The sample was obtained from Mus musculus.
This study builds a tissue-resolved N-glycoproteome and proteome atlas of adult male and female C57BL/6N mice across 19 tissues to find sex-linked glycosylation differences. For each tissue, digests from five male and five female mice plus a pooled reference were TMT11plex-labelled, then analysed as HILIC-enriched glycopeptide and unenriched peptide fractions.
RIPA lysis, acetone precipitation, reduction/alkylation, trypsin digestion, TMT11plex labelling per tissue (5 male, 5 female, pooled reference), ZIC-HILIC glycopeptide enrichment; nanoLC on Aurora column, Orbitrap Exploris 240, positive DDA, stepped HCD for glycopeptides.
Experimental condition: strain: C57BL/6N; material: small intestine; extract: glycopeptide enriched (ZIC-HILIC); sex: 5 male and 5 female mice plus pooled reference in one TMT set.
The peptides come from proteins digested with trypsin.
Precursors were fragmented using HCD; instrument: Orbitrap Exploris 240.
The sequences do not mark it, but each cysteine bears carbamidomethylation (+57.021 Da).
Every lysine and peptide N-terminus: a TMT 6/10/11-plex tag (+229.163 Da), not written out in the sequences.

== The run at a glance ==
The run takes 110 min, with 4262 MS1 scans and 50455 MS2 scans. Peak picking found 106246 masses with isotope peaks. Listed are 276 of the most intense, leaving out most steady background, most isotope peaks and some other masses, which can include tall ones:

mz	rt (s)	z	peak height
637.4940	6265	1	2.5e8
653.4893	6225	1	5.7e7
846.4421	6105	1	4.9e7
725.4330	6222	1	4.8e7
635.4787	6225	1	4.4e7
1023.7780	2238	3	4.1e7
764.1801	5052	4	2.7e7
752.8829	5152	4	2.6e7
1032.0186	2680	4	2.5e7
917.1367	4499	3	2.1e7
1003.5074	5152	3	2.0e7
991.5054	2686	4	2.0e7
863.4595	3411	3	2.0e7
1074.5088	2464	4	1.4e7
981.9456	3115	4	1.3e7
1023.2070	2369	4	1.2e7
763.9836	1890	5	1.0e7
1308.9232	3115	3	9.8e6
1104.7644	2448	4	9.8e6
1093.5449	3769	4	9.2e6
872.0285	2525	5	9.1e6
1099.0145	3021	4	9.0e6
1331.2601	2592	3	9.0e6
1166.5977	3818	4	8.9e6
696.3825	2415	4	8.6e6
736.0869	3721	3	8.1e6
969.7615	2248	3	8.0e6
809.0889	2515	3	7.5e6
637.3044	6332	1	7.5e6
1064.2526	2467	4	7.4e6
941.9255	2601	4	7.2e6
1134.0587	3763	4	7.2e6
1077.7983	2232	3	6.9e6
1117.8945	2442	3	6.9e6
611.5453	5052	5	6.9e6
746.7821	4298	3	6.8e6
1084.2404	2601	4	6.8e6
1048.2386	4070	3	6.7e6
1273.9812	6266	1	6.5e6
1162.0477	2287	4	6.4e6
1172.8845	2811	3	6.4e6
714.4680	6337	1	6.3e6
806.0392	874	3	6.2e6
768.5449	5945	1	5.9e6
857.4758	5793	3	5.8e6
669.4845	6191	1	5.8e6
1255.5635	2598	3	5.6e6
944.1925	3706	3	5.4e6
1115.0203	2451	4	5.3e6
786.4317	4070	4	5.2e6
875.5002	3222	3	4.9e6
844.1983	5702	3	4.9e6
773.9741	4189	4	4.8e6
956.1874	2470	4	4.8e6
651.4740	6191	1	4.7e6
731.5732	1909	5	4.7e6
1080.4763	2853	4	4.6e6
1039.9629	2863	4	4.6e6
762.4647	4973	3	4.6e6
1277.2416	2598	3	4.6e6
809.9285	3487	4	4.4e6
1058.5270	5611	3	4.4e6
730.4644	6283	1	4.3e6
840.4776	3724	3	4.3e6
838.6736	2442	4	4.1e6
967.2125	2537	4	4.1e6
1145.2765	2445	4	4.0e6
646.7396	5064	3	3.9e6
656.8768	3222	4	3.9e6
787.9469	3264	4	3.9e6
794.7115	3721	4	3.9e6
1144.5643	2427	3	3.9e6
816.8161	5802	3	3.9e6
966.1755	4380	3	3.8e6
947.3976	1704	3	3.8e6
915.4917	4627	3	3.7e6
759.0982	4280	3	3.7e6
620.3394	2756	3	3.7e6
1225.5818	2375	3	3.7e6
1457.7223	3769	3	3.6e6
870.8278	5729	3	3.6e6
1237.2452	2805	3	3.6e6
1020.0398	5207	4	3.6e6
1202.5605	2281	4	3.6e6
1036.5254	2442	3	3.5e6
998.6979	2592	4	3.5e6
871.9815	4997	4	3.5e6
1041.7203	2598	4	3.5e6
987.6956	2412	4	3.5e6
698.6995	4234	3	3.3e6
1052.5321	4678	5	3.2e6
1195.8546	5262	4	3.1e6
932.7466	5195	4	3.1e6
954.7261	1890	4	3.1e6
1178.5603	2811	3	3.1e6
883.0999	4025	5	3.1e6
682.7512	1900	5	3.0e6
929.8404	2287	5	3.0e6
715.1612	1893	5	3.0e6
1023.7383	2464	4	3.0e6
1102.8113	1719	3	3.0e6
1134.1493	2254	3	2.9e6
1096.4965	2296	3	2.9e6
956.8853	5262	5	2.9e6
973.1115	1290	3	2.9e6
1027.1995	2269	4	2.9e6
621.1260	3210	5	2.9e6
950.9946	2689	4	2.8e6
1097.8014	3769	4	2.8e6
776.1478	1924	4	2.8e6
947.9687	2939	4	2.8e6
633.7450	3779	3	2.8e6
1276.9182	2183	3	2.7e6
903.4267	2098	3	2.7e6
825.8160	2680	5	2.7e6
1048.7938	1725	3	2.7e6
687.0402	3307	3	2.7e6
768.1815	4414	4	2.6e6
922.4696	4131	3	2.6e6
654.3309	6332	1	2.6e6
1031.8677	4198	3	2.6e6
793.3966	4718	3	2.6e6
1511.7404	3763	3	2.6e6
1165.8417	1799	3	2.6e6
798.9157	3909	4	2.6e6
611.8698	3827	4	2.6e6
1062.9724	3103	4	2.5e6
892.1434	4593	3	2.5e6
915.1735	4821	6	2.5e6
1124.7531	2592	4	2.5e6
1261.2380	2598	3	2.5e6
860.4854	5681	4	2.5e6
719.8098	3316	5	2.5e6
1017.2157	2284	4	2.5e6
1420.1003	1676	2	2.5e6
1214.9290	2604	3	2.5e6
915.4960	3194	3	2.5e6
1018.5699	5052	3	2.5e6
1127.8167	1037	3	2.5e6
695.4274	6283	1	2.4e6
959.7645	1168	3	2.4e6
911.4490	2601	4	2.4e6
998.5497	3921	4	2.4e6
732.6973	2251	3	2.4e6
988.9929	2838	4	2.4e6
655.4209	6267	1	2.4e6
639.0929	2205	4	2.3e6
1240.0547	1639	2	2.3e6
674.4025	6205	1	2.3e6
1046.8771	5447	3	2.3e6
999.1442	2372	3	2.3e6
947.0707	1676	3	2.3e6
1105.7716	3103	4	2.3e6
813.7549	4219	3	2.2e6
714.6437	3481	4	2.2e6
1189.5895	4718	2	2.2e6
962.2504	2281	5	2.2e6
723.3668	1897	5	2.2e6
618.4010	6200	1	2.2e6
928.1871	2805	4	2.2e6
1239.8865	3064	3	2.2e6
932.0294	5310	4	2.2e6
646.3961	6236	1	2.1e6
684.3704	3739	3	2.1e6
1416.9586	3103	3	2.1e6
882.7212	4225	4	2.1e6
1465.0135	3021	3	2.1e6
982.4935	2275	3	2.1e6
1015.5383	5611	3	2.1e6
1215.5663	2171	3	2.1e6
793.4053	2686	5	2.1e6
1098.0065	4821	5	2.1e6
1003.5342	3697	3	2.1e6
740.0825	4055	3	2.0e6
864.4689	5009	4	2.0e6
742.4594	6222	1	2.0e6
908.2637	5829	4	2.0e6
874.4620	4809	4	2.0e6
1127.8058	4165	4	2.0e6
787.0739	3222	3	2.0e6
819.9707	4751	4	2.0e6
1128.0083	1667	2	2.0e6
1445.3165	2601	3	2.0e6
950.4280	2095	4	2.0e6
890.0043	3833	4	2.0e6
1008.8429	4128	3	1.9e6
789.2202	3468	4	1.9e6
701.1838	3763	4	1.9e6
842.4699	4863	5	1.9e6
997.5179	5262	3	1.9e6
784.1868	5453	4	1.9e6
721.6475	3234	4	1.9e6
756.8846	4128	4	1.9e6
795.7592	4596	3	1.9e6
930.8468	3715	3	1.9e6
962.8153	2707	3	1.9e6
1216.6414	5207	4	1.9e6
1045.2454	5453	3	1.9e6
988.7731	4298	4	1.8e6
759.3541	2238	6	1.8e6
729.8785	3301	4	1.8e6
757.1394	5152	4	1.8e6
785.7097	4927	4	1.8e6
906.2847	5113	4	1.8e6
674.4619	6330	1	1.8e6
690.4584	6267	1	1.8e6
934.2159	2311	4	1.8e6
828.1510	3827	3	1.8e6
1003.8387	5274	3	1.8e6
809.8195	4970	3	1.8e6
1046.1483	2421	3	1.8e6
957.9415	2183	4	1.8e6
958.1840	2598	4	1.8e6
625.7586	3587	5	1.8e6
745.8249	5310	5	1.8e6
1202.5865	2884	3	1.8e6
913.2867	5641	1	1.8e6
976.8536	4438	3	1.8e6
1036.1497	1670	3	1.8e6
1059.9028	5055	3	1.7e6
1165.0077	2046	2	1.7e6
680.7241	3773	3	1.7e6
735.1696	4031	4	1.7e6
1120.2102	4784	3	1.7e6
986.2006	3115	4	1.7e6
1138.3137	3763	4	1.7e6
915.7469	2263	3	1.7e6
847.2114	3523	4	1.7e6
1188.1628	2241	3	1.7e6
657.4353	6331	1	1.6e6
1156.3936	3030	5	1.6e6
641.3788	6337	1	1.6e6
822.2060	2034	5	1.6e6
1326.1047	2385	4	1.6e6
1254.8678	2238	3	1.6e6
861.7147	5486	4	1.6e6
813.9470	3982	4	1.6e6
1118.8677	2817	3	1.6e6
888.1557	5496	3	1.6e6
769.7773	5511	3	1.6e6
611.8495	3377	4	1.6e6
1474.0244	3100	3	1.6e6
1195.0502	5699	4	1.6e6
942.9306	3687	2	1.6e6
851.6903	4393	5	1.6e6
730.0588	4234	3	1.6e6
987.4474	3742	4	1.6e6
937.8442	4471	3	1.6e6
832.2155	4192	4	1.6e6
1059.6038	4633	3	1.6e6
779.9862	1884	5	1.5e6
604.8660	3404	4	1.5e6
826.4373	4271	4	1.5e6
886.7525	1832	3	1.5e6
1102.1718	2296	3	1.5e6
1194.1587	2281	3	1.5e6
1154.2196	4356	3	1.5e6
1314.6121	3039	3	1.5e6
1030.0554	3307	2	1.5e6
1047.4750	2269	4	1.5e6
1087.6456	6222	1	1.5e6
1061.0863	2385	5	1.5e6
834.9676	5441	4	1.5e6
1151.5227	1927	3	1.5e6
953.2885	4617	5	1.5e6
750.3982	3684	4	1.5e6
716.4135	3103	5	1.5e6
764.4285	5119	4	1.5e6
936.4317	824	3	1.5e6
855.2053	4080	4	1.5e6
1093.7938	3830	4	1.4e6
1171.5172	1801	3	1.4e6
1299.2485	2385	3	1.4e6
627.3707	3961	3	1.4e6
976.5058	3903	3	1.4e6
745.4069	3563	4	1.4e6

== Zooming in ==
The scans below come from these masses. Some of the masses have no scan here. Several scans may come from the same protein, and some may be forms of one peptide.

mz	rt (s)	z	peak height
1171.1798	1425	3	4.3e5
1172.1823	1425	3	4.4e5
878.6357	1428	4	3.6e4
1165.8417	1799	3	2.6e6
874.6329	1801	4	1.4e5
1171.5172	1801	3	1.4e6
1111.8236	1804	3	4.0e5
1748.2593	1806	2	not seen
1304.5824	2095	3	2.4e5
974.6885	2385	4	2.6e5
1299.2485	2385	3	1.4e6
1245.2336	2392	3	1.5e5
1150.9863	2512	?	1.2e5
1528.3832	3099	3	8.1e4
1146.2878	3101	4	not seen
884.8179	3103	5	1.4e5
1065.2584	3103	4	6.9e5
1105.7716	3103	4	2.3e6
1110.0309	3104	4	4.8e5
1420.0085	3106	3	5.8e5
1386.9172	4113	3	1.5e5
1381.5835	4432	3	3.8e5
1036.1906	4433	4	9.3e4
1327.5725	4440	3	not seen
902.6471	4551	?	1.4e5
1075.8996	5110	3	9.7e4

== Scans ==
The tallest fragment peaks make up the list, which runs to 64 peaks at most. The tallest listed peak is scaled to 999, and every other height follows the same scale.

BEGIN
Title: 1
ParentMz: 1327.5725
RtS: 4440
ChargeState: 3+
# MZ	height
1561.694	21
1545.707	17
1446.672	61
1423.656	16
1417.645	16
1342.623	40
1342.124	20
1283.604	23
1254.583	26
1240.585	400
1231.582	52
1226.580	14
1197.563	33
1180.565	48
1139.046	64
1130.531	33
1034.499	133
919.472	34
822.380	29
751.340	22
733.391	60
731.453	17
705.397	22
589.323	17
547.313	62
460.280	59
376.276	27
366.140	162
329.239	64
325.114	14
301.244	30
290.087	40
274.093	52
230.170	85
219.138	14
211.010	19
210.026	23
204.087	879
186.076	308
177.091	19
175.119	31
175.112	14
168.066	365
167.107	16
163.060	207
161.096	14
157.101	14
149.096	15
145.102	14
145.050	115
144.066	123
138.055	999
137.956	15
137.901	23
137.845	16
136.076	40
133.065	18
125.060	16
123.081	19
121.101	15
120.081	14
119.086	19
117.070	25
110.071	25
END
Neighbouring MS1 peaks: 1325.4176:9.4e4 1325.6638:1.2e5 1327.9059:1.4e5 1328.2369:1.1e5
Call: VMSWWDYGYQIAGMANR carrying about 1703 Da of N-glycan of unsettled composition, taking the precursor as the M+1 isotope peak (high, 90%)
From: Dolichyl-diphosphooligosaccharide--protein glycosyltransferase subunit STT3B (Stt3b, Q3TDQ1)
Annotation:
136.076  Imm-Y
138.055  ox HexNAc fragment
144.066  ox HexNAc fragment
168.066  ox HexNAc-2H2O
175.119  y1
186.076  ox HexNAc-H2O
204.087  ox HexNAc
230.170  tag ion
301.244  a1
329.239  b1
366.140  ox HexHexNAc
460.280  b2
547.313  b3
705.397  a4
733.391  b4
919.472  b5
1034.499  b6
1139.046  Y0++
1197.563  b7
1240.585  Y1++
1254.583  b8
1342.124  Y2++
1342.623  Y2++ isotope
1417.645  b9
1545.707  b10

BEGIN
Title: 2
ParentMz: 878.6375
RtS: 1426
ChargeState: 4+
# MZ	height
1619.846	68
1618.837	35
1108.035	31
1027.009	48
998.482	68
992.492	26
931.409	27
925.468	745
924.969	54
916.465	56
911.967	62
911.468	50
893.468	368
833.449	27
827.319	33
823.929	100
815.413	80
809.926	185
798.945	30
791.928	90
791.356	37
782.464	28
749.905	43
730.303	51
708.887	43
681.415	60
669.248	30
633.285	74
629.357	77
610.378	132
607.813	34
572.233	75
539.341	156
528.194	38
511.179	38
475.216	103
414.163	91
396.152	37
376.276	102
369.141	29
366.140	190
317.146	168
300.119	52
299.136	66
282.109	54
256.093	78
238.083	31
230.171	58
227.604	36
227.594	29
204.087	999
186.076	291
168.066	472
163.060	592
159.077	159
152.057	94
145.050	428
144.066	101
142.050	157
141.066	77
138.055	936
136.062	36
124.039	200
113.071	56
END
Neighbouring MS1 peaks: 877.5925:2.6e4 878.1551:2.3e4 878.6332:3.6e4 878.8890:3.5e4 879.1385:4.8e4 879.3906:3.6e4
Call: AM[+15.9949]SSNETAAYK with an N-glycan of about 1865 Da, composition not settled (high, 90%)
From: Dolichyl-diphosphooligosaccharide--protein glycosyltransferase subunit STT3B (Stt3b, Q3TDQ1)
Annotation:
138.055  ox HexNAc fragment
144.066  ox HexNAc fragment
168.066  ox HexNAc-2H2O
186.076  ox HexNAc-H2O
204.087  ox HexNAc
230.171  tag ion
366.140  ox HexHexNAc
376.276  y1
528.194  ox Hex2HexNAc
539.341  y2
610.378  y3
681.415  y4
782.464  y5
823.929  Y0++
925.468  Y1++
1027.009  Y2++
1108.035  Y3++

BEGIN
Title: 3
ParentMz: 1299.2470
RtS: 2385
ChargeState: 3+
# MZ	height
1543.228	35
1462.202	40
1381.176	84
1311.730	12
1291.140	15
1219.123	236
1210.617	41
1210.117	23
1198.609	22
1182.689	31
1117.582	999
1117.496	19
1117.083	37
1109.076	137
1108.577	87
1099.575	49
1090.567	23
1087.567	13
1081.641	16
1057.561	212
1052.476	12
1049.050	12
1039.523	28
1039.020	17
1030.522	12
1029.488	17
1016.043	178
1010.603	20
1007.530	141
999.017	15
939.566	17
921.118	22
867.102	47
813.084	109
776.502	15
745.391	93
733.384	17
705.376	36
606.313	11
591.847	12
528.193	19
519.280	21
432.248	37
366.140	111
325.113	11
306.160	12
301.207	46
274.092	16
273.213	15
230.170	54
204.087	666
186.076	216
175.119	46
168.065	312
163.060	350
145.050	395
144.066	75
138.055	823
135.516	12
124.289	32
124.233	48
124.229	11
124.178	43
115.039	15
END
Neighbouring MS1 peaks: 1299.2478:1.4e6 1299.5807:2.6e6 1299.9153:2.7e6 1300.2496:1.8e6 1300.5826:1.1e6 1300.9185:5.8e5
Call: AMSSN[+1864.6342]ETAAYKIMR (high, 90%)
From: Dolichyl-diphosphooligosaccharide--protein glycosyltransferase subunit STT3B (Stt3b, Q3TDQ1)
Annotation:
138.055  ox HexNAc fragment
144.066  ox HexNAc fragment
168.065  ox HexNAc-2H2O
175.119  y1
186.076  ox HexNAc-H2O
204.087  ox HexNAc
230.170  tag ion
273.213  a1
301.207  b1
306.160  y2
366.140  ox HexHexNAc
432.248  b2
519.280  b3
528.193  ox Hex2HexNAc
591.847  y8++
606.313  b4
745.391  Y1+++
776.502  y4
813.084  Y2+++
867.102  Y3+++
921.118  Y4+++
939.566  y5
1010.603  y6
1016.043  Y0++
1081.641  y7
1117.582  Y1++
1182.689  y8
1219.123  Y2++
1311.730  y9
1381.176  Y4++
1462.202  Y5++

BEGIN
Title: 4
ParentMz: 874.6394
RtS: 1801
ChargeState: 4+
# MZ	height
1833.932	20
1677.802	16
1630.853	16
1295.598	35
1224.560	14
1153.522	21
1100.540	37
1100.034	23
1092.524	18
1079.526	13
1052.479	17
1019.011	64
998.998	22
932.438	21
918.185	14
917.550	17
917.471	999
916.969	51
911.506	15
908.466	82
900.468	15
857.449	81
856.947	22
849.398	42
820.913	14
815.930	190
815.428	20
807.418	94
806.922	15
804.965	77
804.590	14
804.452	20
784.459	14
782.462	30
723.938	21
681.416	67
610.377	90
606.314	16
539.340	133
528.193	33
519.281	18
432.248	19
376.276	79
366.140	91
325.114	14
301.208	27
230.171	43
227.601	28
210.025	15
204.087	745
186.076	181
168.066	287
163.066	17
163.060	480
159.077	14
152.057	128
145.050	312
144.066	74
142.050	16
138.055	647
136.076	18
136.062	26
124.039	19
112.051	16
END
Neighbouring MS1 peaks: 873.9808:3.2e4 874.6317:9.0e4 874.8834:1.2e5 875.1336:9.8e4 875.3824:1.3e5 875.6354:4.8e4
Call: AMSSNETAAYK with an N-glycan of about 1865 Da, composition not settled (high, 90%)
From: Dolichyl-diphosphooligosaccharide--protein glycosyltransferase subunit STT3B (Stt3b, Q3TDQ1)
Annotation:
136.076  Imm-Y
138.055  ox HexNAc fragment
144.066  ox HexNAc fragment
168.066  ox HexNAc-2H2O
186.076  ox HexNAc-H2O
204.087  ox HexNAc
230.171  tag ion
301.208  b1
366.140  ox HexHexNAc
376.276  y1
432.248  b2
519.281  b3
528.193  ox Hex2HexNAc
539.340  y2
606.314  b4
610.377  y3
681.416  y4
782.462  y5
815.930  Y0++
849.398  b6
911.506  y6
917.471  Y1++
932.438  b7-H2O
1019.011  Y2++
1092.524  b9
1100.034  Y3++
1100.540  Y3++ isotope
1630.853  Y0
1833.932  Y1

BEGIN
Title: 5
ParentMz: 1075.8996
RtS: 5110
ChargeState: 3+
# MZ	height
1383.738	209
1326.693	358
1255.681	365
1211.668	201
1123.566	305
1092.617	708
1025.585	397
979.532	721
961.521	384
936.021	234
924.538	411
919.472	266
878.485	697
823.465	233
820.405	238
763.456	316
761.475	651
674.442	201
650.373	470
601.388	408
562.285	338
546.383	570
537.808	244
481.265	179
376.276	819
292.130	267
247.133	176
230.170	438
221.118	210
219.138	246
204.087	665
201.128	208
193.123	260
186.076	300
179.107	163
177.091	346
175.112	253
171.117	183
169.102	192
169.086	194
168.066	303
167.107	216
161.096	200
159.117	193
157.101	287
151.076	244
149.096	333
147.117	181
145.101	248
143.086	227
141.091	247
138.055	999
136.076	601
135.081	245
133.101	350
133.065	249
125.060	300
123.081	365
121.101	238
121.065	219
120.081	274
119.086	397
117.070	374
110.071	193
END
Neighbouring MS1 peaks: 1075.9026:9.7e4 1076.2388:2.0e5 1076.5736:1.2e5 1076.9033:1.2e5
Call: YGSIIDTIYQASGSTIDWTYSQGIK (very high, 99%)
From: Carboxypeptidase A1 (Cpa1, Q7TPZ8)
Annotation:
136.076  Imm-Y
230.170  tag ion
376.276  y1
546.383  y3
650.373  b4
674.442  y4
761.475  y5
763.456  b5
878.485  b6
924.538  y6
961.521  b7-H2O
979.532  b7
1025.585  y7
1092.617  b8
1211.668  y8
1255.681  b9
1326.693  y9
1383.738  b10

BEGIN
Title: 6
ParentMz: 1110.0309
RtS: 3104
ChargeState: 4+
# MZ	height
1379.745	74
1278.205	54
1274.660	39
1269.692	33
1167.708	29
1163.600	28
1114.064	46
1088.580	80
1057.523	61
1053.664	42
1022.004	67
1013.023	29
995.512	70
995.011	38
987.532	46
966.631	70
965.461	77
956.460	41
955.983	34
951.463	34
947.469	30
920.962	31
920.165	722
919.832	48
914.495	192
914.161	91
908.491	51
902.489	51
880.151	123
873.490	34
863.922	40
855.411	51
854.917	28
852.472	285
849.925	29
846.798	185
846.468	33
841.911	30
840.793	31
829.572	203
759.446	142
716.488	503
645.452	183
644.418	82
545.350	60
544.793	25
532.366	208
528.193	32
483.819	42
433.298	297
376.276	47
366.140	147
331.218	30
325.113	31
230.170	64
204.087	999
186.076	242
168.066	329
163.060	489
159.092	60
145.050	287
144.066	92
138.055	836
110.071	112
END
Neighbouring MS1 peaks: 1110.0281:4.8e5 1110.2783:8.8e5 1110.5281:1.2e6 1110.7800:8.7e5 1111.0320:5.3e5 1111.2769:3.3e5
Call: TTLVDNNTWNNSHIALVGK carrying about 1882 Da of N-glycan of unsettled composition (high, 90%)
From: Dolichyl-diphosphooligosaccharide--protein glycosyltransferase subunit STT3B (Stt3b, Q3TDQ1)
Annotation:
110.071  Imm-H
138.055  ox HexNAc fragment
144.066  ox HexNAc fragment
159.092  Imm-W
168.066  ox HexNAc-2H2O
186.076  ox HexNAc-H2O
204.087  ox HexNAc
230.170  tag ion
331.218  b1
366.140  ox HexHexNAc
376.276  y1
433.298  y2
483.819  y7++
528.193  ox Hex2HexNAc
532.366  y3
545.350  b3
644.418  b4
645.452  y4
716.488  y5
759.446  b5
829.572  y6
852.472  Y0+++
854.917  b13-H2O++
855.411  b13-NH3++
863.922  b13++
873.490  b6
920.165  Y1+++
947.469  b15-NH3++
955.983  b15++
966.631  y7
987.532  b7
1053.664  y8
1088.580  b8
1167.708  y9
1274.660  b9
1278.205  Y0++
1379.745  Y1++

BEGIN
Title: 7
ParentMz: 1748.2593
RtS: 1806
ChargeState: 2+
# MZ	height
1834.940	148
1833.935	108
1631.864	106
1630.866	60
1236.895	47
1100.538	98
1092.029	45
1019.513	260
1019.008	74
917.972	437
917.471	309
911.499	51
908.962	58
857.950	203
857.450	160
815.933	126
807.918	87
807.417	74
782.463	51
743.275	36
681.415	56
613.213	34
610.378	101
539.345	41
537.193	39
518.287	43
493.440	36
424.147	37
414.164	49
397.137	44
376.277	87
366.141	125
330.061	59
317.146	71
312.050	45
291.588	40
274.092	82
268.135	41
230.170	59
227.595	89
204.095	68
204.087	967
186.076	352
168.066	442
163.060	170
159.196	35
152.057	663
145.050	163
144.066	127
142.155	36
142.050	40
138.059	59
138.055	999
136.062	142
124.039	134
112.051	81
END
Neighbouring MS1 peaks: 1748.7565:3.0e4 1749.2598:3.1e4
Call: AMSSNETAAYK plus an N-glycan near 1865 Da; its composition is open (high, 90%)
From: Dolichyl-diphosphooligosaccharide--protein glycosyltransferase subunit STT3B (Stt3b, Q3TDQ1)
Annotation:
138.055  ox HexNAc fragment
144.066  ox HexNAc fragment
168.066  ox HexNAc-2H2O
186.076  ox HexNAc-H2O
204.087  ox HexNAc
230.170  tag ion
366.141  ox HexHexNAc
376.277  y1
539.345  y2
610.378  y3
681.415  y4
782.463  y5
815.933  Y0++
911.499  y6
917.471  Y1++
917.972  Y1++ isotope
1019.008  Y2++
1630.866  Y0
1631.864  Y0 isotope
1833.935  Y1
1834.940  Y1 isotope

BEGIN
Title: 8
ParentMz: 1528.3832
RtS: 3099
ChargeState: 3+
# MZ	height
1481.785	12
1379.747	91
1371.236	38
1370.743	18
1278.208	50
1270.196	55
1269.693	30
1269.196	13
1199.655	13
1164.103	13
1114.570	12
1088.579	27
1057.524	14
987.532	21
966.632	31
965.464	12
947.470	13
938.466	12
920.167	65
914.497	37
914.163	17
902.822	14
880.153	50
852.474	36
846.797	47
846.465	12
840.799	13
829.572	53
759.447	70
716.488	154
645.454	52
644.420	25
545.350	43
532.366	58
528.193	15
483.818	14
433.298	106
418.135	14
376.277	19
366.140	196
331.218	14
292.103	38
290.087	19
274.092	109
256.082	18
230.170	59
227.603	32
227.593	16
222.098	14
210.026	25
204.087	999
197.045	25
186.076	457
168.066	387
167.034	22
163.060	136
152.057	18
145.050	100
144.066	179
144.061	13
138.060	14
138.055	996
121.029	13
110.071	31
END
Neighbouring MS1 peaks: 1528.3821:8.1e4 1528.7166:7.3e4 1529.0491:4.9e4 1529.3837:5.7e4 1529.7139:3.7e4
Call: TTLVDNNTWNNSHIALVGK carrying about 2028 Da of N-glycan of unsettled composition (high, 90%)
From: Dolichyl-diphosphooligosaccharide--protein glycosyltransferase subunit STT3B (Stt3b, Q3TDQ1)
Annotation:
110.071  Imm-H
138.055  ox HexNAc fragment
144.066  ox HexNAc fragment
168.066  ox HexNAc-2H2O
186.076  ox HexNAc-H2O
204.087  ox HexNAc
230.170  tag ion
274.092  ox NeuAc-H2O
292.103  ox NeuAc
331.218  b1
366.140  ox HexHexNAc
376.277  y1
433.298  y2
483.818  y7++
528.193  ox Hex2HexNAc
532.366  y3
545.350  b3
644.420  b4
645.454  y4
716.488  y5
759.447  b5
829.572  y6
852.474  Y0+++
920.167  Y1+++
947.470  b15-NH3++
966.632  y7
987.532  b7
1088.579  b8
1278.208  Y0++
1379.747  Y1++

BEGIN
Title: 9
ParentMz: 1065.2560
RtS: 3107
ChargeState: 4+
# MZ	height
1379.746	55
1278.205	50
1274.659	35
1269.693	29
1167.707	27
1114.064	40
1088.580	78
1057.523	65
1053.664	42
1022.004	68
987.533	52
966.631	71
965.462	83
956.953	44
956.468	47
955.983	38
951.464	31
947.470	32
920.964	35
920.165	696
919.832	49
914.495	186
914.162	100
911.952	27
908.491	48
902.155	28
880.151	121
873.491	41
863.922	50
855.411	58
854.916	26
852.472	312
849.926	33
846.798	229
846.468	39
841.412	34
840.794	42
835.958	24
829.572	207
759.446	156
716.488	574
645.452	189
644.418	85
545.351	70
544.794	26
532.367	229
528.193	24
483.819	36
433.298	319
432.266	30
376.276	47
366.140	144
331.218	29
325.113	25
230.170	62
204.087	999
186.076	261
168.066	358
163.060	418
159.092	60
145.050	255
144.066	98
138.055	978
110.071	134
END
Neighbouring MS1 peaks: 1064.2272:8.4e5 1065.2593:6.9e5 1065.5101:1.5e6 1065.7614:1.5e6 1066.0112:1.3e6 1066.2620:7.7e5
Call: TTLVDNNTWNNSHIALVGK plus an N-glycan of composition HexNAc2Hex8 (+1702.581 Da), site not determined (high, 90%)
From: Dolichyl-diphosphooligosaccharide--protein glycosyltransferase subunit STT3B (Stt3b, Q3TDQ1)
Annotation:
110.071  Imm-H
138.055  ox HexNAc fragment
144.066  ox HexNAc fragment
159.092  Imm-W
168.066  ox HexNAc-2H2O
186.076  ox HexNAc-H2O
204.087  ox HexNAc
230.170  tag ion
331.218  b1
366.140  ox HexHexNAc
376.276  y1
432.266  b2
433.298  y2
483.819  y7++
528.193  ox Hex2HexNAc
532.367  y3
545.351  b3
644.418  b4
645.452  y4
716.488  y5
759.446  b5
829.572  y6
852.472  Y0+++
854.916  b13-H2O++
855.411  b13-NH3++
863.922  b13++
873.491  b6
911.952  b14-NH3++
920.165  Y1+++
947.470  b15-NH3++
955.983  b15++
966.631  y7
987.533  b7
1053.664  y8
1088.580  b8
1167.707  y9
1274.659  b9
1278.205  Y0++
1379.746  Y1++

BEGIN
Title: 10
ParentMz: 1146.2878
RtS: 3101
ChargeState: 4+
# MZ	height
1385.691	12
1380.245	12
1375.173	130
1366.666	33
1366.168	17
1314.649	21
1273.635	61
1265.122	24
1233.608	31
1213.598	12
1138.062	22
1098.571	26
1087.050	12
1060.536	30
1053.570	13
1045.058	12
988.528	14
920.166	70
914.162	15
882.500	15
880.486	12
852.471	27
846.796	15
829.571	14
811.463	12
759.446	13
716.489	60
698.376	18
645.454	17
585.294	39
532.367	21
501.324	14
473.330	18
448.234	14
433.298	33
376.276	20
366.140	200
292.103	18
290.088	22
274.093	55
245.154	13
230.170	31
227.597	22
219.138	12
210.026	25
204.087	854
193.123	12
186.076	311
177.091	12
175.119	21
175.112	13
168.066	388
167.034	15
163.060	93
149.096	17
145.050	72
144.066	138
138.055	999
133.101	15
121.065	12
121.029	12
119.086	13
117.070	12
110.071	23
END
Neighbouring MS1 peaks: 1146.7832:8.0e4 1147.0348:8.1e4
Call: TTLVDNNTWNNSHIALVGK, glycosylated (about 2027 Da of glycan, composition uncertain) (high, 90%)
From: Dolichyl-diphosphooligosaccharide--protein glycosyltransferase subunit STT3B (Stt3b, Q3TDQ1)
Annotation:
110.071  Imm-H
138.055  ox HexNAc fragment
144.066  ox HexNAc fragment
168.066  ox HexNAc-2H2O
186.076  ox HexNAc-H2O
204.087  ox HexNAc
230.170  tag ion
366.140  ox HexHexNAc
376.276  y1
433.298  y2
532.367  y3
645.454  y4
716.489  y5
759.446  b5
829.571  y6
852.471  Y0+++
920.166  Y1+++
1053.570  y17-H2O++

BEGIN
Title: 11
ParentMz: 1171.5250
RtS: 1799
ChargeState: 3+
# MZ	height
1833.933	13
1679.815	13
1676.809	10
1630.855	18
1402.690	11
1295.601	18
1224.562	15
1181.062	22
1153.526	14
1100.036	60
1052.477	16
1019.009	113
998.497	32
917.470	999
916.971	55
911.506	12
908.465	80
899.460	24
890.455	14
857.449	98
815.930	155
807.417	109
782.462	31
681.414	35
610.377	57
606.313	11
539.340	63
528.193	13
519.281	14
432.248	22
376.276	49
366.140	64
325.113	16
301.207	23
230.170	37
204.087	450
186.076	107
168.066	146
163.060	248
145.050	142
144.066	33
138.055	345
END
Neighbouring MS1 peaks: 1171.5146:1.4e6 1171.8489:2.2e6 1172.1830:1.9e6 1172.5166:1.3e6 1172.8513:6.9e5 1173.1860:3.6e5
Call: AMSSNETAAYK plus an N-glycan near 1882 Da; its composition is open (high, 90%)
From: Dolichyl-diphosphooligosaccharide--protein glycosyltransferase subunit STT3B (Stt3b, Q3TDQ1)
Annotation:
138.055  ox HexNAc fragment
144.066  ox HexNAc fragment
168.066  ox HexNAc-2H2O
186.076  ox HexNAc-H2O
204.087  ox HexNAc
230.170  tag ion
301.207  b1
366.140  ox HexHexNAc
376.276  y1
432.248  b2
519.281  b3
528.193  ox Hex2HexNAc
539.340  y2
606.313  b4
610.377  y3
681.414  y4
782.462  y5
815.930  Y0++
911.506  y6
917.470  Y1++
1019.009  Y2++
1100.036  Y3++
1181.062  Y4++
1630.855  Y0
1833.933  Y1

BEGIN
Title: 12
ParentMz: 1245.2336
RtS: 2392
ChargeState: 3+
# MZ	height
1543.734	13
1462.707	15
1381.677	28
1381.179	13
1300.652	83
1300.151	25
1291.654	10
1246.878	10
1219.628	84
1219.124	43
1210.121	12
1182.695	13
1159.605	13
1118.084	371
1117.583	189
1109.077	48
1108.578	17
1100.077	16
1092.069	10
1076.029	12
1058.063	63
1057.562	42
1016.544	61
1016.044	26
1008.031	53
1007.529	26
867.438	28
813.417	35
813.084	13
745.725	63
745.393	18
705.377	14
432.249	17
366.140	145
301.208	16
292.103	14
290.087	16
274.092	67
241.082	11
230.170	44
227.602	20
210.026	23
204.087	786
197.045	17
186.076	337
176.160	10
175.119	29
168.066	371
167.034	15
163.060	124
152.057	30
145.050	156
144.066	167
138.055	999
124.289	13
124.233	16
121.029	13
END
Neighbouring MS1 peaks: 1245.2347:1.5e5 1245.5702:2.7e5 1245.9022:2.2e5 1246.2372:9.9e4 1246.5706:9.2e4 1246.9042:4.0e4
Call: AMSSNETAAYKIMR plus an N-glycan near 1703 Da; its composition is open (high, 90%)
From: Dolichyl-diphosphooligosaccharide--protein glycosyltransferase subunit STT3B (Stt3b, Q3TDQ1)
Annotation:
138.055  ox HexNAc fragment
144.066  ox HexNAc fragment
168.066  ox HexNAc-2H2O
175.119  y1
186.076  ox HexNAc-H2O
204.087  ox HexNAc
230.170  tag ion
301.208  b1
366.140  ox HexHexNAc
432.249  b2
745.393  Y1+++
813.084  Y2+++
813.417  Y2+++ isotope
1016.044  Y0++
1016.544  Y0++ isotope
1117.583  Y1++
1118.084  Y1++ isotope
1182.695  y8
1219.124  Y2++
1219.628  Y2++ isotope
1300.151  Y3++
1381.179  Y4++
1381.677  Y4++ isotope

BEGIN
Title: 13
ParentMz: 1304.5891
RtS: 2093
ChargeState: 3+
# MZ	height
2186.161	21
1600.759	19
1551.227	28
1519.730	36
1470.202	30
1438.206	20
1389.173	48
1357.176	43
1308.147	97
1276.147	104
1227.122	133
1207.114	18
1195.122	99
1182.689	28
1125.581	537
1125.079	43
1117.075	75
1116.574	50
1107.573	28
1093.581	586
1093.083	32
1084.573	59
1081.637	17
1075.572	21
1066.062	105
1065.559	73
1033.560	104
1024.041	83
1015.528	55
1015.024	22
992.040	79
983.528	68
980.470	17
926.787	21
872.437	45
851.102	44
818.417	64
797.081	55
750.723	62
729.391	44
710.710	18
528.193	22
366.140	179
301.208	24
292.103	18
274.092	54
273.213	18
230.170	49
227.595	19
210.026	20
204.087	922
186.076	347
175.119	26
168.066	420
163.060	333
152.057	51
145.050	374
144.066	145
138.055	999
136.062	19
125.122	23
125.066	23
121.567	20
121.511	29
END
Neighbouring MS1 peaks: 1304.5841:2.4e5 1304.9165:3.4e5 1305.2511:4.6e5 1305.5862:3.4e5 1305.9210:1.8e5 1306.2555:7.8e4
Call: AM[+15.9949]SSNETAAYKIMR, glycosylated (about 1865 Da of glycan, composition uncertain) (high, 90%)
From: Dolichyl-diphosphooligosaccharide--protein glycosyltransferase subunit STT3B (Stt3b, Q3TDQ1)
Annotation:
138.055  ox HexNAc fragment
144.066  ox HexNAc fragment
168.066  ox HexNAc-2H2O
175.119  y1
186.076  ox HexNAc-H2O
204.087  ox HexNAc
230.170  tag ion
273.213  a1
301.208  b1
366.140  ox HexHexNAc
528.193  ox Hex2HexNAc
750.723  Y1+++
818.417  Y2+++
872.437  Y3+++
980.470  Y5+++
1024.041  Y0++
1081.637  y7
1125.581  Y1++
1182.689  y8
1227.122  Y2++
1308.147  Y3++
1389.173  Y4++
1470.202  Y5++

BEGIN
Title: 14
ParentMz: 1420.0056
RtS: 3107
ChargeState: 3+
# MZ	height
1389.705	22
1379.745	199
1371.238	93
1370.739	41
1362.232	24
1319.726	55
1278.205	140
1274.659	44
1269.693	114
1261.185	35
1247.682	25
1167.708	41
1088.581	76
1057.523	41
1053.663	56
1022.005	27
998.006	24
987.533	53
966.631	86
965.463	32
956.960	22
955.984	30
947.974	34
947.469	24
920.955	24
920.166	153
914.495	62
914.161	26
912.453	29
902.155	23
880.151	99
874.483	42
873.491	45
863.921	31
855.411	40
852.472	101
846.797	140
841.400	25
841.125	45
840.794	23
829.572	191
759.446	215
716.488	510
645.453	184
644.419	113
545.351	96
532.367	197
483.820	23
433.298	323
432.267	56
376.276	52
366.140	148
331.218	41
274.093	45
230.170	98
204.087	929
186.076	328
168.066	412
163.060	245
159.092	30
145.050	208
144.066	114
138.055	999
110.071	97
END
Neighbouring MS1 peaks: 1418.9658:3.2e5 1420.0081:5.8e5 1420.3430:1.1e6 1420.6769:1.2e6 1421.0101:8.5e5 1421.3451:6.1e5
Call: TTLVDNNTWNNSHIALVGK with an N-glycan of composition HexNAc2Hex8 (+1702.581 Da); the site is not settled (high, 90%)
From: Dolichyl-diphosphooligosaccharide--protein glycosyltransferase subunit STT3B (Stt3b, Q3TDQ1)
Annotation:
110.071  Imm-H
138.055  ox HexNAc fragment
144.066  ox HexNAc fragment
159.092  Imm-W
168.066  ox HexNAc-2H2O
186.076  ox HexNAc-H2O
204.087  ox HexNAc
230.170  tag ion
331.218  b1
366.140  ox HexHexNAc
376.276  y1
432.267  b2
433.298  y2
483.820  y7++
532.367  y3
545.351  b3
644.419  b4
645.453  y4
716.488  y5
759.446  b5
829.572  y6
852.472  Y0+++
855.411  b13-NH3++
863.921  b13++
873.491  b6
920.166  Y1+++
947.469  b15-NH3++
947.974  b15-NH3++ isotope
955.984  b15++
966.631  y7
987.533  b7
1053.663  y8
1088.581  b8
1167.708  y9
1274.659  b9
1278.205  Y0++
1379.745  Y1++

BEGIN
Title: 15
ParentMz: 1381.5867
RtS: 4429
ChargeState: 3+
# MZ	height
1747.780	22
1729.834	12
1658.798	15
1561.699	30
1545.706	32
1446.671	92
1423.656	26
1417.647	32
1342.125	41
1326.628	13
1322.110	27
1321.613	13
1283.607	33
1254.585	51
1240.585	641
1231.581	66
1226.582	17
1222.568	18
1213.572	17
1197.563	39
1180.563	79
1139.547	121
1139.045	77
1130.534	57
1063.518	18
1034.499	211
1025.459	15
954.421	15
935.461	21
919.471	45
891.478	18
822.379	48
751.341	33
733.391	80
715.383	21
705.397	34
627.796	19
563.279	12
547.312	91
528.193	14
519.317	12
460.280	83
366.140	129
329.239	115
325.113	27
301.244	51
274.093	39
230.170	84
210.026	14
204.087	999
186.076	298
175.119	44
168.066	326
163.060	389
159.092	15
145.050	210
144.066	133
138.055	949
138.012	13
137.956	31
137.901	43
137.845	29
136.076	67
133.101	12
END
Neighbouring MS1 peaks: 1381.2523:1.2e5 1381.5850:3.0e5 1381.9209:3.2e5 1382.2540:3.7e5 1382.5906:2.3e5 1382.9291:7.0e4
Call: unassigned

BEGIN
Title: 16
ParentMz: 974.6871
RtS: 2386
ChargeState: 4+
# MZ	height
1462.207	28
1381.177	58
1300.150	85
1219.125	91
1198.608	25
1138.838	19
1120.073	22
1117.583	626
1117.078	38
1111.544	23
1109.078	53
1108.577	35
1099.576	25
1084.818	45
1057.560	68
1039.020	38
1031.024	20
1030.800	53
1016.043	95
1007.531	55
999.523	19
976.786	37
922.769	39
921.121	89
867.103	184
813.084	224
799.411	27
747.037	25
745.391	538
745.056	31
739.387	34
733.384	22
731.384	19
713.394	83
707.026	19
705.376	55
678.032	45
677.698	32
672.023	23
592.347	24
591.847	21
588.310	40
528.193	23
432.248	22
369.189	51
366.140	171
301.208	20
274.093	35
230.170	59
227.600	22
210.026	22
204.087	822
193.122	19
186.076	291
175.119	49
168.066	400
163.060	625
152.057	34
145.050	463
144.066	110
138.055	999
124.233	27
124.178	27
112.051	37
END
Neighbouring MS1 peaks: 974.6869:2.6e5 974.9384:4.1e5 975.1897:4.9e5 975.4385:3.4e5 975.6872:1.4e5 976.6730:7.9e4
Call: AMSSN[+1864.6342]ETAAYKIMR (high, 90%)
From: Dolichyl-diphosphooligosaccharide--protein glycosyltransferase subunit STT3B (Stt3b, Q3TDQ1)
Annotation:
138.055  ox HexNAc fragment
144.066  ox HexNAc fragment
168.066  ox HexNAc-2H2O
175.119  y1
186.076  ox HexNAc-H2O
204.087  ox HexNAc
230.170  tag ion
301.208  b1
366.140  ox HexHexNAc
432.248  b2
528.193  ox Hex2HexNAc
591.847  y8++
592.347  y8++ isotope
677.698  Y0+++
678.032  Y0+++ isotope
713.394  y10++
745.391  Y1+++
813.084  Y2+++
867.103  Y3+++
921.121  Y4+++
1016.043  Y0++
1117.583  Y1++
1219.125  Y2++
1300.150  Y3++
1381.177  Y4++
1462.207  Y5++

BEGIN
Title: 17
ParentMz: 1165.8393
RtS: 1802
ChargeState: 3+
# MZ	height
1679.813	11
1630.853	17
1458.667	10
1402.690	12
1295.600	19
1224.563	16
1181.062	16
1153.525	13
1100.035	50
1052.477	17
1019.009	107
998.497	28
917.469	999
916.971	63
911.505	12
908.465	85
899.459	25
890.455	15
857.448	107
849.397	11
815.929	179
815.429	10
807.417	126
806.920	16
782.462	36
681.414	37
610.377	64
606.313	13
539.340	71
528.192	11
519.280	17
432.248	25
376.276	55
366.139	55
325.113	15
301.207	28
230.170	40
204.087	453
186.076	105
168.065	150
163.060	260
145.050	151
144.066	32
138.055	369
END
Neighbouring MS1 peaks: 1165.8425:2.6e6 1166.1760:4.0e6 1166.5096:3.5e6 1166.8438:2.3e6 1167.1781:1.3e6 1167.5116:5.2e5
Call: AMSSN[+1864.6342]ETAAYK (high, 90%)
From: Dolichyl-diphosphooligosaccharide--protein glycosyltransferase subunit STT3B (Stt3b, Q3TDQ1)
Annotation:
138.055  ox HexNAc fragment
144.066  ox HexNAc fragment
168.065  ox HexNAc-2H2O
186.076  ox HexNAc-H2O
204.087  ox HexNAc
230.170  tag ion
301.207  b1
366.139  ox HexHexNAc
376.276  y1
432.248  b2
519.280  b3
528.192  ox Hex2HexNAc
539.340  y2
606.313  b4
610.377  y3
681.414  y4
782.462  y5
815.929  Y0++
849.397  b6
911.505  y6
917.469  Y1++
1019.009  Y2++
1100.035  Y3++
1181.062  Y4++
1630.853  Y0

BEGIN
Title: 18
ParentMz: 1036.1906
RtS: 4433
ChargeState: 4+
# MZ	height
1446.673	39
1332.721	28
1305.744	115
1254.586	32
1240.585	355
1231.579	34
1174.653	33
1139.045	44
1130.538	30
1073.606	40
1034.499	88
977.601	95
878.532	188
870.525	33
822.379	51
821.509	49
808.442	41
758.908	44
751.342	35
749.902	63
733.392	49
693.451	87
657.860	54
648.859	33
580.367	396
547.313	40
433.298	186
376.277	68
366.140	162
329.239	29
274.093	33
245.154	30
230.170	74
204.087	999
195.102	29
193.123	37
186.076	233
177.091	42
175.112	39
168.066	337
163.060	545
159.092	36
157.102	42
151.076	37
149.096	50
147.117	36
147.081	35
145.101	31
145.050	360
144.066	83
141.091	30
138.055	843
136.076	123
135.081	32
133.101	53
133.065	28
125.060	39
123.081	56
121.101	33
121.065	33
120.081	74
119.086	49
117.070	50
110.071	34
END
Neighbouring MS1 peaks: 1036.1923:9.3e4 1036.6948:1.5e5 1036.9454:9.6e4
Call: VMSWWDYGYQIAGMAN[+1864.6342]R (high, 90%)
From: Dolichyl-diphosphooligosaccharide--protein glycosyltransferase subunit STT3B (Stt3b, Q3TDQ1)
Annotation:
136.076  Imm-Y
138.055  ox HexNAc fragment
144.066  ox HexNAc fragment
159.092  Imm-W
168.066  ox HexNAc-2H2O
186.076  ox HexNAc-H2O
204.087  ox HexNAc
230.170  tag ion
329.239  b1
366.140  ox HexHexNAc
547.313  b3
733.392  b4
1034.499  b6
1139.045  Y0++
1240.585  Y1++
1254.586  b8

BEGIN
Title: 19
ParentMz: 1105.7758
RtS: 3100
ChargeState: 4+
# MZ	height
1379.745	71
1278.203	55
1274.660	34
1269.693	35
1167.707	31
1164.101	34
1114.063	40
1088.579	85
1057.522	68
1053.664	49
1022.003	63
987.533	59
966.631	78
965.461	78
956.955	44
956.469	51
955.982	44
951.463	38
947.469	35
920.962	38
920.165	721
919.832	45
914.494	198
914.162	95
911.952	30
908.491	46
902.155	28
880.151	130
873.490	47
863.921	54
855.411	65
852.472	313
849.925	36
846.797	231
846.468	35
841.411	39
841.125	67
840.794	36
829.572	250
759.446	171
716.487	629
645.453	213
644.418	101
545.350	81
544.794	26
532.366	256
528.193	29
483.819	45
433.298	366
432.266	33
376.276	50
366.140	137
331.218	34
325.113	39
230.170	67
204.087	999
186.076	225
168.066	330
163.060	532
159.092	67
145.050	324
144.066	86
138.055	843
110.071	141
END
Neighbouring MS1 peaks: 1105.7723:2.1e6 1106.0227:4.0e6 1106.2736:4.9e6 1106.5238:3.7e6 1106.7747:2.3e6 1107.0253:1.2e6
Call: TTLVDNNTWNNSHIALVGK with an N-glycan of about 1865 Da, composition not settled (high, 90%)
From: Dolichyl-diphosphooligosaccharide--protein glycosyltransferase subunit STT3B (Stt3b, Q3TDQ1)
Annotation:
110.071  Imm-H
138.055  ox HexNAc fragment
144.066  ox HexNAc fragment
159.092  Imm-W
168.066  ox HexNAc-2H2O
186.076  ox HexNAc-H2O
204.087  ox HexNAc
230.170  tag ion
331.218  b1
366.140  ox HexHexNAc
376.276  y1
432.266  b2
433.298  y2
483.819  y7++
528.193  ox Hex2HexNAc
532.366  y3
545.350  b3
644.418  b4
645.453  y4
716.487  y5
759.446  b5
829.572  y6
852.472  Y0+++
855.411  b13-NH3++
863.921  b13++
873.490  b6
911.952  b14-NH3++
920.165  Y1+++
947.469  b15-NH3++
955.982  b15++
966.631  y7
987.533  b7
1053.664  y8
1088.579  b8
1167.707  y9
1274.660  b9
1278.203  Y0++
1379.745  Y1++

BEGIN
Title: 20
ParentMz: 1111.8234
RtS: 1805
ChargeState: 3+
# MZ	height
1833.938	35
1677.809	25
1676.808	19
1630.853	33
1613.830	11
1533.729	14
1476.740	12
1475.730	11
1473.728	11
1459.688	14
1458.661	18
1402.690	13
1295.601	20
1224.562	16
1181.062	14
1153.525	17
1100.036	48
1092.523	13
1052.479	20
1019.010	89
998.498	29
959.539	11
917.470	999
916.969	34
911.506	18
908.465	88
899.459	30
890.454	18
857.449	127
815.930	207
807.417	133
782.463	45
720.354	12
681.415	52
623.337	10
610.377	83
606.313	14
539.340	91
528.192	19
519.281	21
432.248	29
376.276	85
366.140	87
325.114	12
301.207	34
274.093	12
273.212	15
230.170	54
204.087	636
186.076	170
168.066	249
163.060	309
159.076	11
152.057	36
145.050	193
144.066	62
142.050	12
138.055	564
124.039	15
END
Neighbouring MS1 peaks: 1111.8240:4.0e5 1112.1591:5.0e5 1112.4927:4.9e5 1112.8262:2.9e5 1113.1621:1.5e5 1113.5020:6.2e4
Call: AMSSN[+1702.5813]ETAAYK (high, 90%)
From: Dolichyl-diphosphooligosaccharide--protein glycosyltransferase subunit STT3B (Stt3b, Q3TDQ1)
Annotation:
138.055  ox HexNAc fragment
144.066  ox HexNAc fragment
168.066  ox HexNAc-2H2O
186.076  ox HexNAc-H2O
204.087  ox HexNAc
230.170  tag ion
273.212  a1
301.207  b1
366.140  ox HexHexNAc
376.276  y1
432.248  b2
519.281  b3
528.192  ox Hex2HexNAc
539.340  y2
606.313  b4
610.377  y3
681.415  y4
720.354  b5
782.463  y5
815.930  Y0++
911.506  y6
917.470  Y1++
1019.010  Y2++
1092.523  b9
1100.036  Y3++
1181.062  Y4++
1630.853  Y0
1833.938  Y1

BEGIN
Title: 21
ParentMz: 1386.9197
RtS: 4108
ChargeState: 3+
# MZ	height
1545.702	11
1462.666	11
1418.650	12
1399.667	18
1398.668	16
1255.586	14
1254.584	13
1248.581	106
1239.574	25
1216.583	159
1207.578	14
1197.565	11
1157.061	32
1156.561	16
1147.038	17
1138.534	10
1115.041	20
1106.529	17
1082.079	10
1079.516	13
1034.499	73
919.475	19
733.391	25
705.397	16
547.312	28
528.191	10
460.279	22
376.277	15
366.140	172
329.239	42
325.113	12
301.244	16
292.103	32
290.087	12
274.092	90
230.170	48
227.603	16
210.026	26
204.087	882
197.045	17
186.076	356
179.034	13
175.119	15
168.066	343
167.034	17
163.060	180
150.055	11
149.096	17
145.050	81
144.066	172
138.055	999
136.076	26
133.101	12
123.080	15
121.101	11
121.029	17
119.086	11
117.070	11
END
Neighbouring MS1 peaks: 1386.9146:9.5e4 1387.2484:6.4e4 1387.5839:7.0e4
Call: VMSWWDYGYQIAGM[+15.9949]ANR, glycosylated (about 1865 Da of glycan, composition uncertain), taking the precursor as the M+1 isotope peak (high, 90%)
From: Dolichyl-diphosphooligosaccharide--protein glycosyltransferase subunit STT3B (Stt3b, Q3TDQ1)
Annotation:
136.076  Imm-Y
138.055  ox HexNAc fragment
144.066  ox HexNAc fragment
168.066  ox HexNAc-2H2O
175.119  y1
186.076  ox HexNAc-H2O
204.087  ox HexNAc
230.170  tag ion
301.244  a1
329.239  b1
366.140  ox HexHexNAc
460.279  b2
528.191  ox Hex2HexNAc
547.312  b3
705.397  a4
733.391  b4
919.475  b5
1034.499  b6
1147.038  Y0++
1197.565  b7
1248.581  Y1++
1254.584  b8
1255.586  b8 isotope
1545.702  b10

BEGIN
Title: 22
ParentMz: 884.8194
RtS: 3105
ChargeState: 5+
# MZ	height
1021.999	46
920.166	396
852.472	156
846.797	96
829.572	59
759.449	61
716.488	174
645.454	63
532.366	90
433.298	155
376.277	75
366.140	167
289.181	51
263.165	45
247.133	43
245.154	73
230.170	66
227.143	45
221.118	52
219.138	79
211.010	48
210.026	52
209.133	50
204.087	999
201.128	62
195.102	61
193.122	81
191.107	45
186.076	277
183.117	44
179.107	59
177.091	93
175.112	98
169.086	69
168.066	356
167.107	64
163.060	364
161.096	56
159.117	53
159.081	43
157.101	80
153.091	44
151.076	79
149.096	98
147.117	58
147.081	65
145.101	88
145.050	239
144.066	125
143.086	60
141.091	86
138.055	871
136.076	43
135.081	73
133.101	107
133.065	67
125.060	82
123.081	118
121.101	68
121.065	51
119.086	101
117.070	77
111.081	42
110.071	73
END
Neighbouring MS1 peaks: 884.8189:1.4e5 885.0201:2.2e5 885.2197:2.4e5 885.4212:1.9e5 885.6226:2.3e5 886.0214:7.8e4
Call: TTLVDNNTWNNSHIALVGK with an N-glycan of about 1865 Da, composition not settled (high, 90%)
From: Dolichyl-diphosphooligosaccharide--protein glycosyltransferase subunit STT3B (Stt3b, Q3TDQ1)
Annotation:
110.071  Imm-H
138.055  ox HexNAc fragment
144.066  ox HexNAc fragment
168.066  ox HexNAc-2H2O
186.076  ox HexNAc-H2O
204.087  ox HexNAc
230.170  tag ion
366.140  ox HexHexNAc
376.277  y1
433.298  y2
532.366  y3
645.454  y4
716.488  y5
759.449  b5
829.572  y6
852.472  Y0+++
920.166  Y1+++

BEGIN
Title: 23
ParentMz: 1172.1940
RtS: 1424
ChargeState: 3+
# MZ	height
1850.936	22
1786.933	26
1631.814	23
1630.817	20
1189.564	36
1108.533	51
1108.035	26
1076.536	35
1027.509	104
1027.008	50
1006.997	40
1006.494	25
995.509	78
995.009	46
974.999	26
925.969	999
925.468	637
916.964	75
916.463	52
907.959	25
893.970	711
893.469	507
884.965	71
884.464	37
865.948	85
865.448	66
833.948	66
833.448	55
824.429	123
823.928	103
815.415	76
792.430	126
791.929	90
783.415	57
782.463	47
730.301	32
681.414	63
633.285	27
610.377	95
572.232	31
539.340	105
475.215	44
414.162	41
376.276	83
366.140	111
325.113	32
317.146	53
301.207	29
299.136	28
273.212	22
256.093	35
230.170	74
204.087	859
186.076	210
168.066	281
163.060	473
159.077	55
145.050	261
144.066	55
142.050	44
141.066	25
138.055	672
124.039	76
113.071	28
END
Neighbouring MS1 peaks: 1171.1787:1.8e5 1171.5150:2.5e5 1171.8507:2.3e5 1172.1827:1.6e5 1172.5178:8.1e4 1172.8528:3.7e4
Call: AM[+15.9949]SSNETAAYK with an N-glycan of about 1867 Da, composition not settled, taking the precursor as the M+1 isotope peak (high, 90%)
From: Dolichyl-diphosphooligosaccharide--protein glycosyltransferase subunit STT3B (Stt3b, Q3TDQ1)
Annotation:
138.055  ox HexNAc fragment
144.066  ox HexNAc fragment
168.066  ox HexNAc-2H2O
186.076  ox HexNAc-H2O
204.087  ox HexNAc
230.170  tag ion
273.212  a1
301.207  b1
366.140  ox HexHexNAc
376.276  y1
539.340  y2
610.377  y3
681.414  y4
782.463  y5
823.928  Y0++
824.429  Y0++ isotope
925.468  Y1++
925.969  Y1++ isotope
1027.008  Y2++
1027.509  Y2++ isotope
1108.035  Y3++
1108.533  Y3++ isotope

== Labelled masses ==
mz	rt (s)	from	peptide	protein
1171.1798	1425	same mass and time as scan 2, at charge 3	AM[+15.9949]SSNETAAYK plus an N-glycan near 1865 Da; its composition is open	Stt3b
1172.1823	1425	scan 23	AM[+15.9949]SSNETAAYK with an N-glycan of about 1867 Da, composition not settled, taking the precursor as the M+1 isotope peak	Stt3b
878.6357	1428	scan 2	AM[+15.9949]SSNETAAYK plus an N-glycan near 1865 Da; its composition is open	Stt3b
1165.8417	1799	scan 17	AMSSN[+1864.6342]ETAAYK	Stt3b
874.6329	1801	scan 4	AMSSNETAAYK carrying about 1865 Da of N-glycan of unsettled composition	Stt3b
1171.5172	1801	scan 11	AMSSNETAAYK plus an N-glycan near 1882 Da; its composition is open	Stt3b
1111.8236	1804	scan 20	AMSSN[+1702.5813]ETAAYK	Stt3b
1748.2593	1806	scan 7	AMSSNETAAYK plus an N-glycan near 1865 Da; its composition is open	Stt3b
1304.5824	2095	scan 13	AM[+15.9949]SSNETAAYKIMR carrying about 1865 Da of N-glycan of unsettled composition	Stt3b
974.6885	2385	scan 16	AMSSN[+1864.6342]ETAAYKIMR	Stt3b
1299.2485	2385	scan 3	AMSSN[+1864.6342]ETAAYKIMR	Stt3b
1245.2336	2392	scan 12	AMSSNETAAYKIMR, glycosylated (about 1703 Da of glycan, composition uncertain)	Stt3b
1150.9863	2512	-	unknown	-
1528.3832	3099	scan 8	TTLVDNNTWNNSHIALVGK carrying about 2028 Da of N-glycan of unsettled composition	Stt3b
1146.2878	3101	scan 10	TTLVDNNTWNNSHIALVGK with an N-glycan of about 2027 Da, composition not settled	Stt3b
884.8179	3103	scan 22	TTLVDNNTWNNSHIALVGK plus an N-glycan near 1865 Da; its composition is open	Stt3b
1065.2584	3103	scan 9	TTLVDNNTWNNSHIALVGK and an N-glycan of composition HexNAc2Hex8 (+1702.581 Da), position not fixed by the fragments	Stt3b
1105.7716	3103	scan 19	TTLVDNNTWNNSHIALVGK, glycosylated (about 1865 Da of glycan, composition uncertain)	Stt3b
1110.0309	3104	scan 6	TTLVDNNTWNNSHIALVGK, glycosylated (about 1882 Da of glycan, composition uncertain)	Stt3b
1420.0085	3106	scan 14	TTLVDNNTWNNSHIALVGK, carrying an N-glycan of composition HexNAc2Hex8 (+1702.581 Da) at an undetermined site	Stt3b
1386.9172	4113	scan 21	VMSWWDYGYQIAGM[+15.9949]ANR with an N-glycan of about 1865 Da, composition not settled, taking the precursor as the M+1 isotope peak	Stt3b
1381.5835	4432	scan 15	unknown	-
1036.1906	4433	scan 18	VMSWWDYGYQIAGMAN[+1864.6342]R	Stt3b
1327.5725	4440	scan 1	VMSWWDYGYQIAGMANR plus an N-glycan near 1703 Da; its composition is open, taking the precursor as the M+1 isotope peak	Stt3b
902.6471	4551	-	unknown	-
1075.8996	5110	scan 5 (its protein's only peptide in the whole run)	YGSIIDTIYQASGSTIDWTYSQGIK	Cpa1 (rests on one peptide)

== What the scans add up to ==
- Scans 1, 2, 3, 4, 6, 7, 8, 9, 10, 11, 12, 13, 14, 16, 17, 18, 19, 20, 21, 22 and 23: 4 peptides of Dolichyl-diphosphooligosaccharide--protein glycosyltransferase subunit STT3B (Stt3b, Q3TDQ1). These scans cover residues 598-647 of its 823 residues.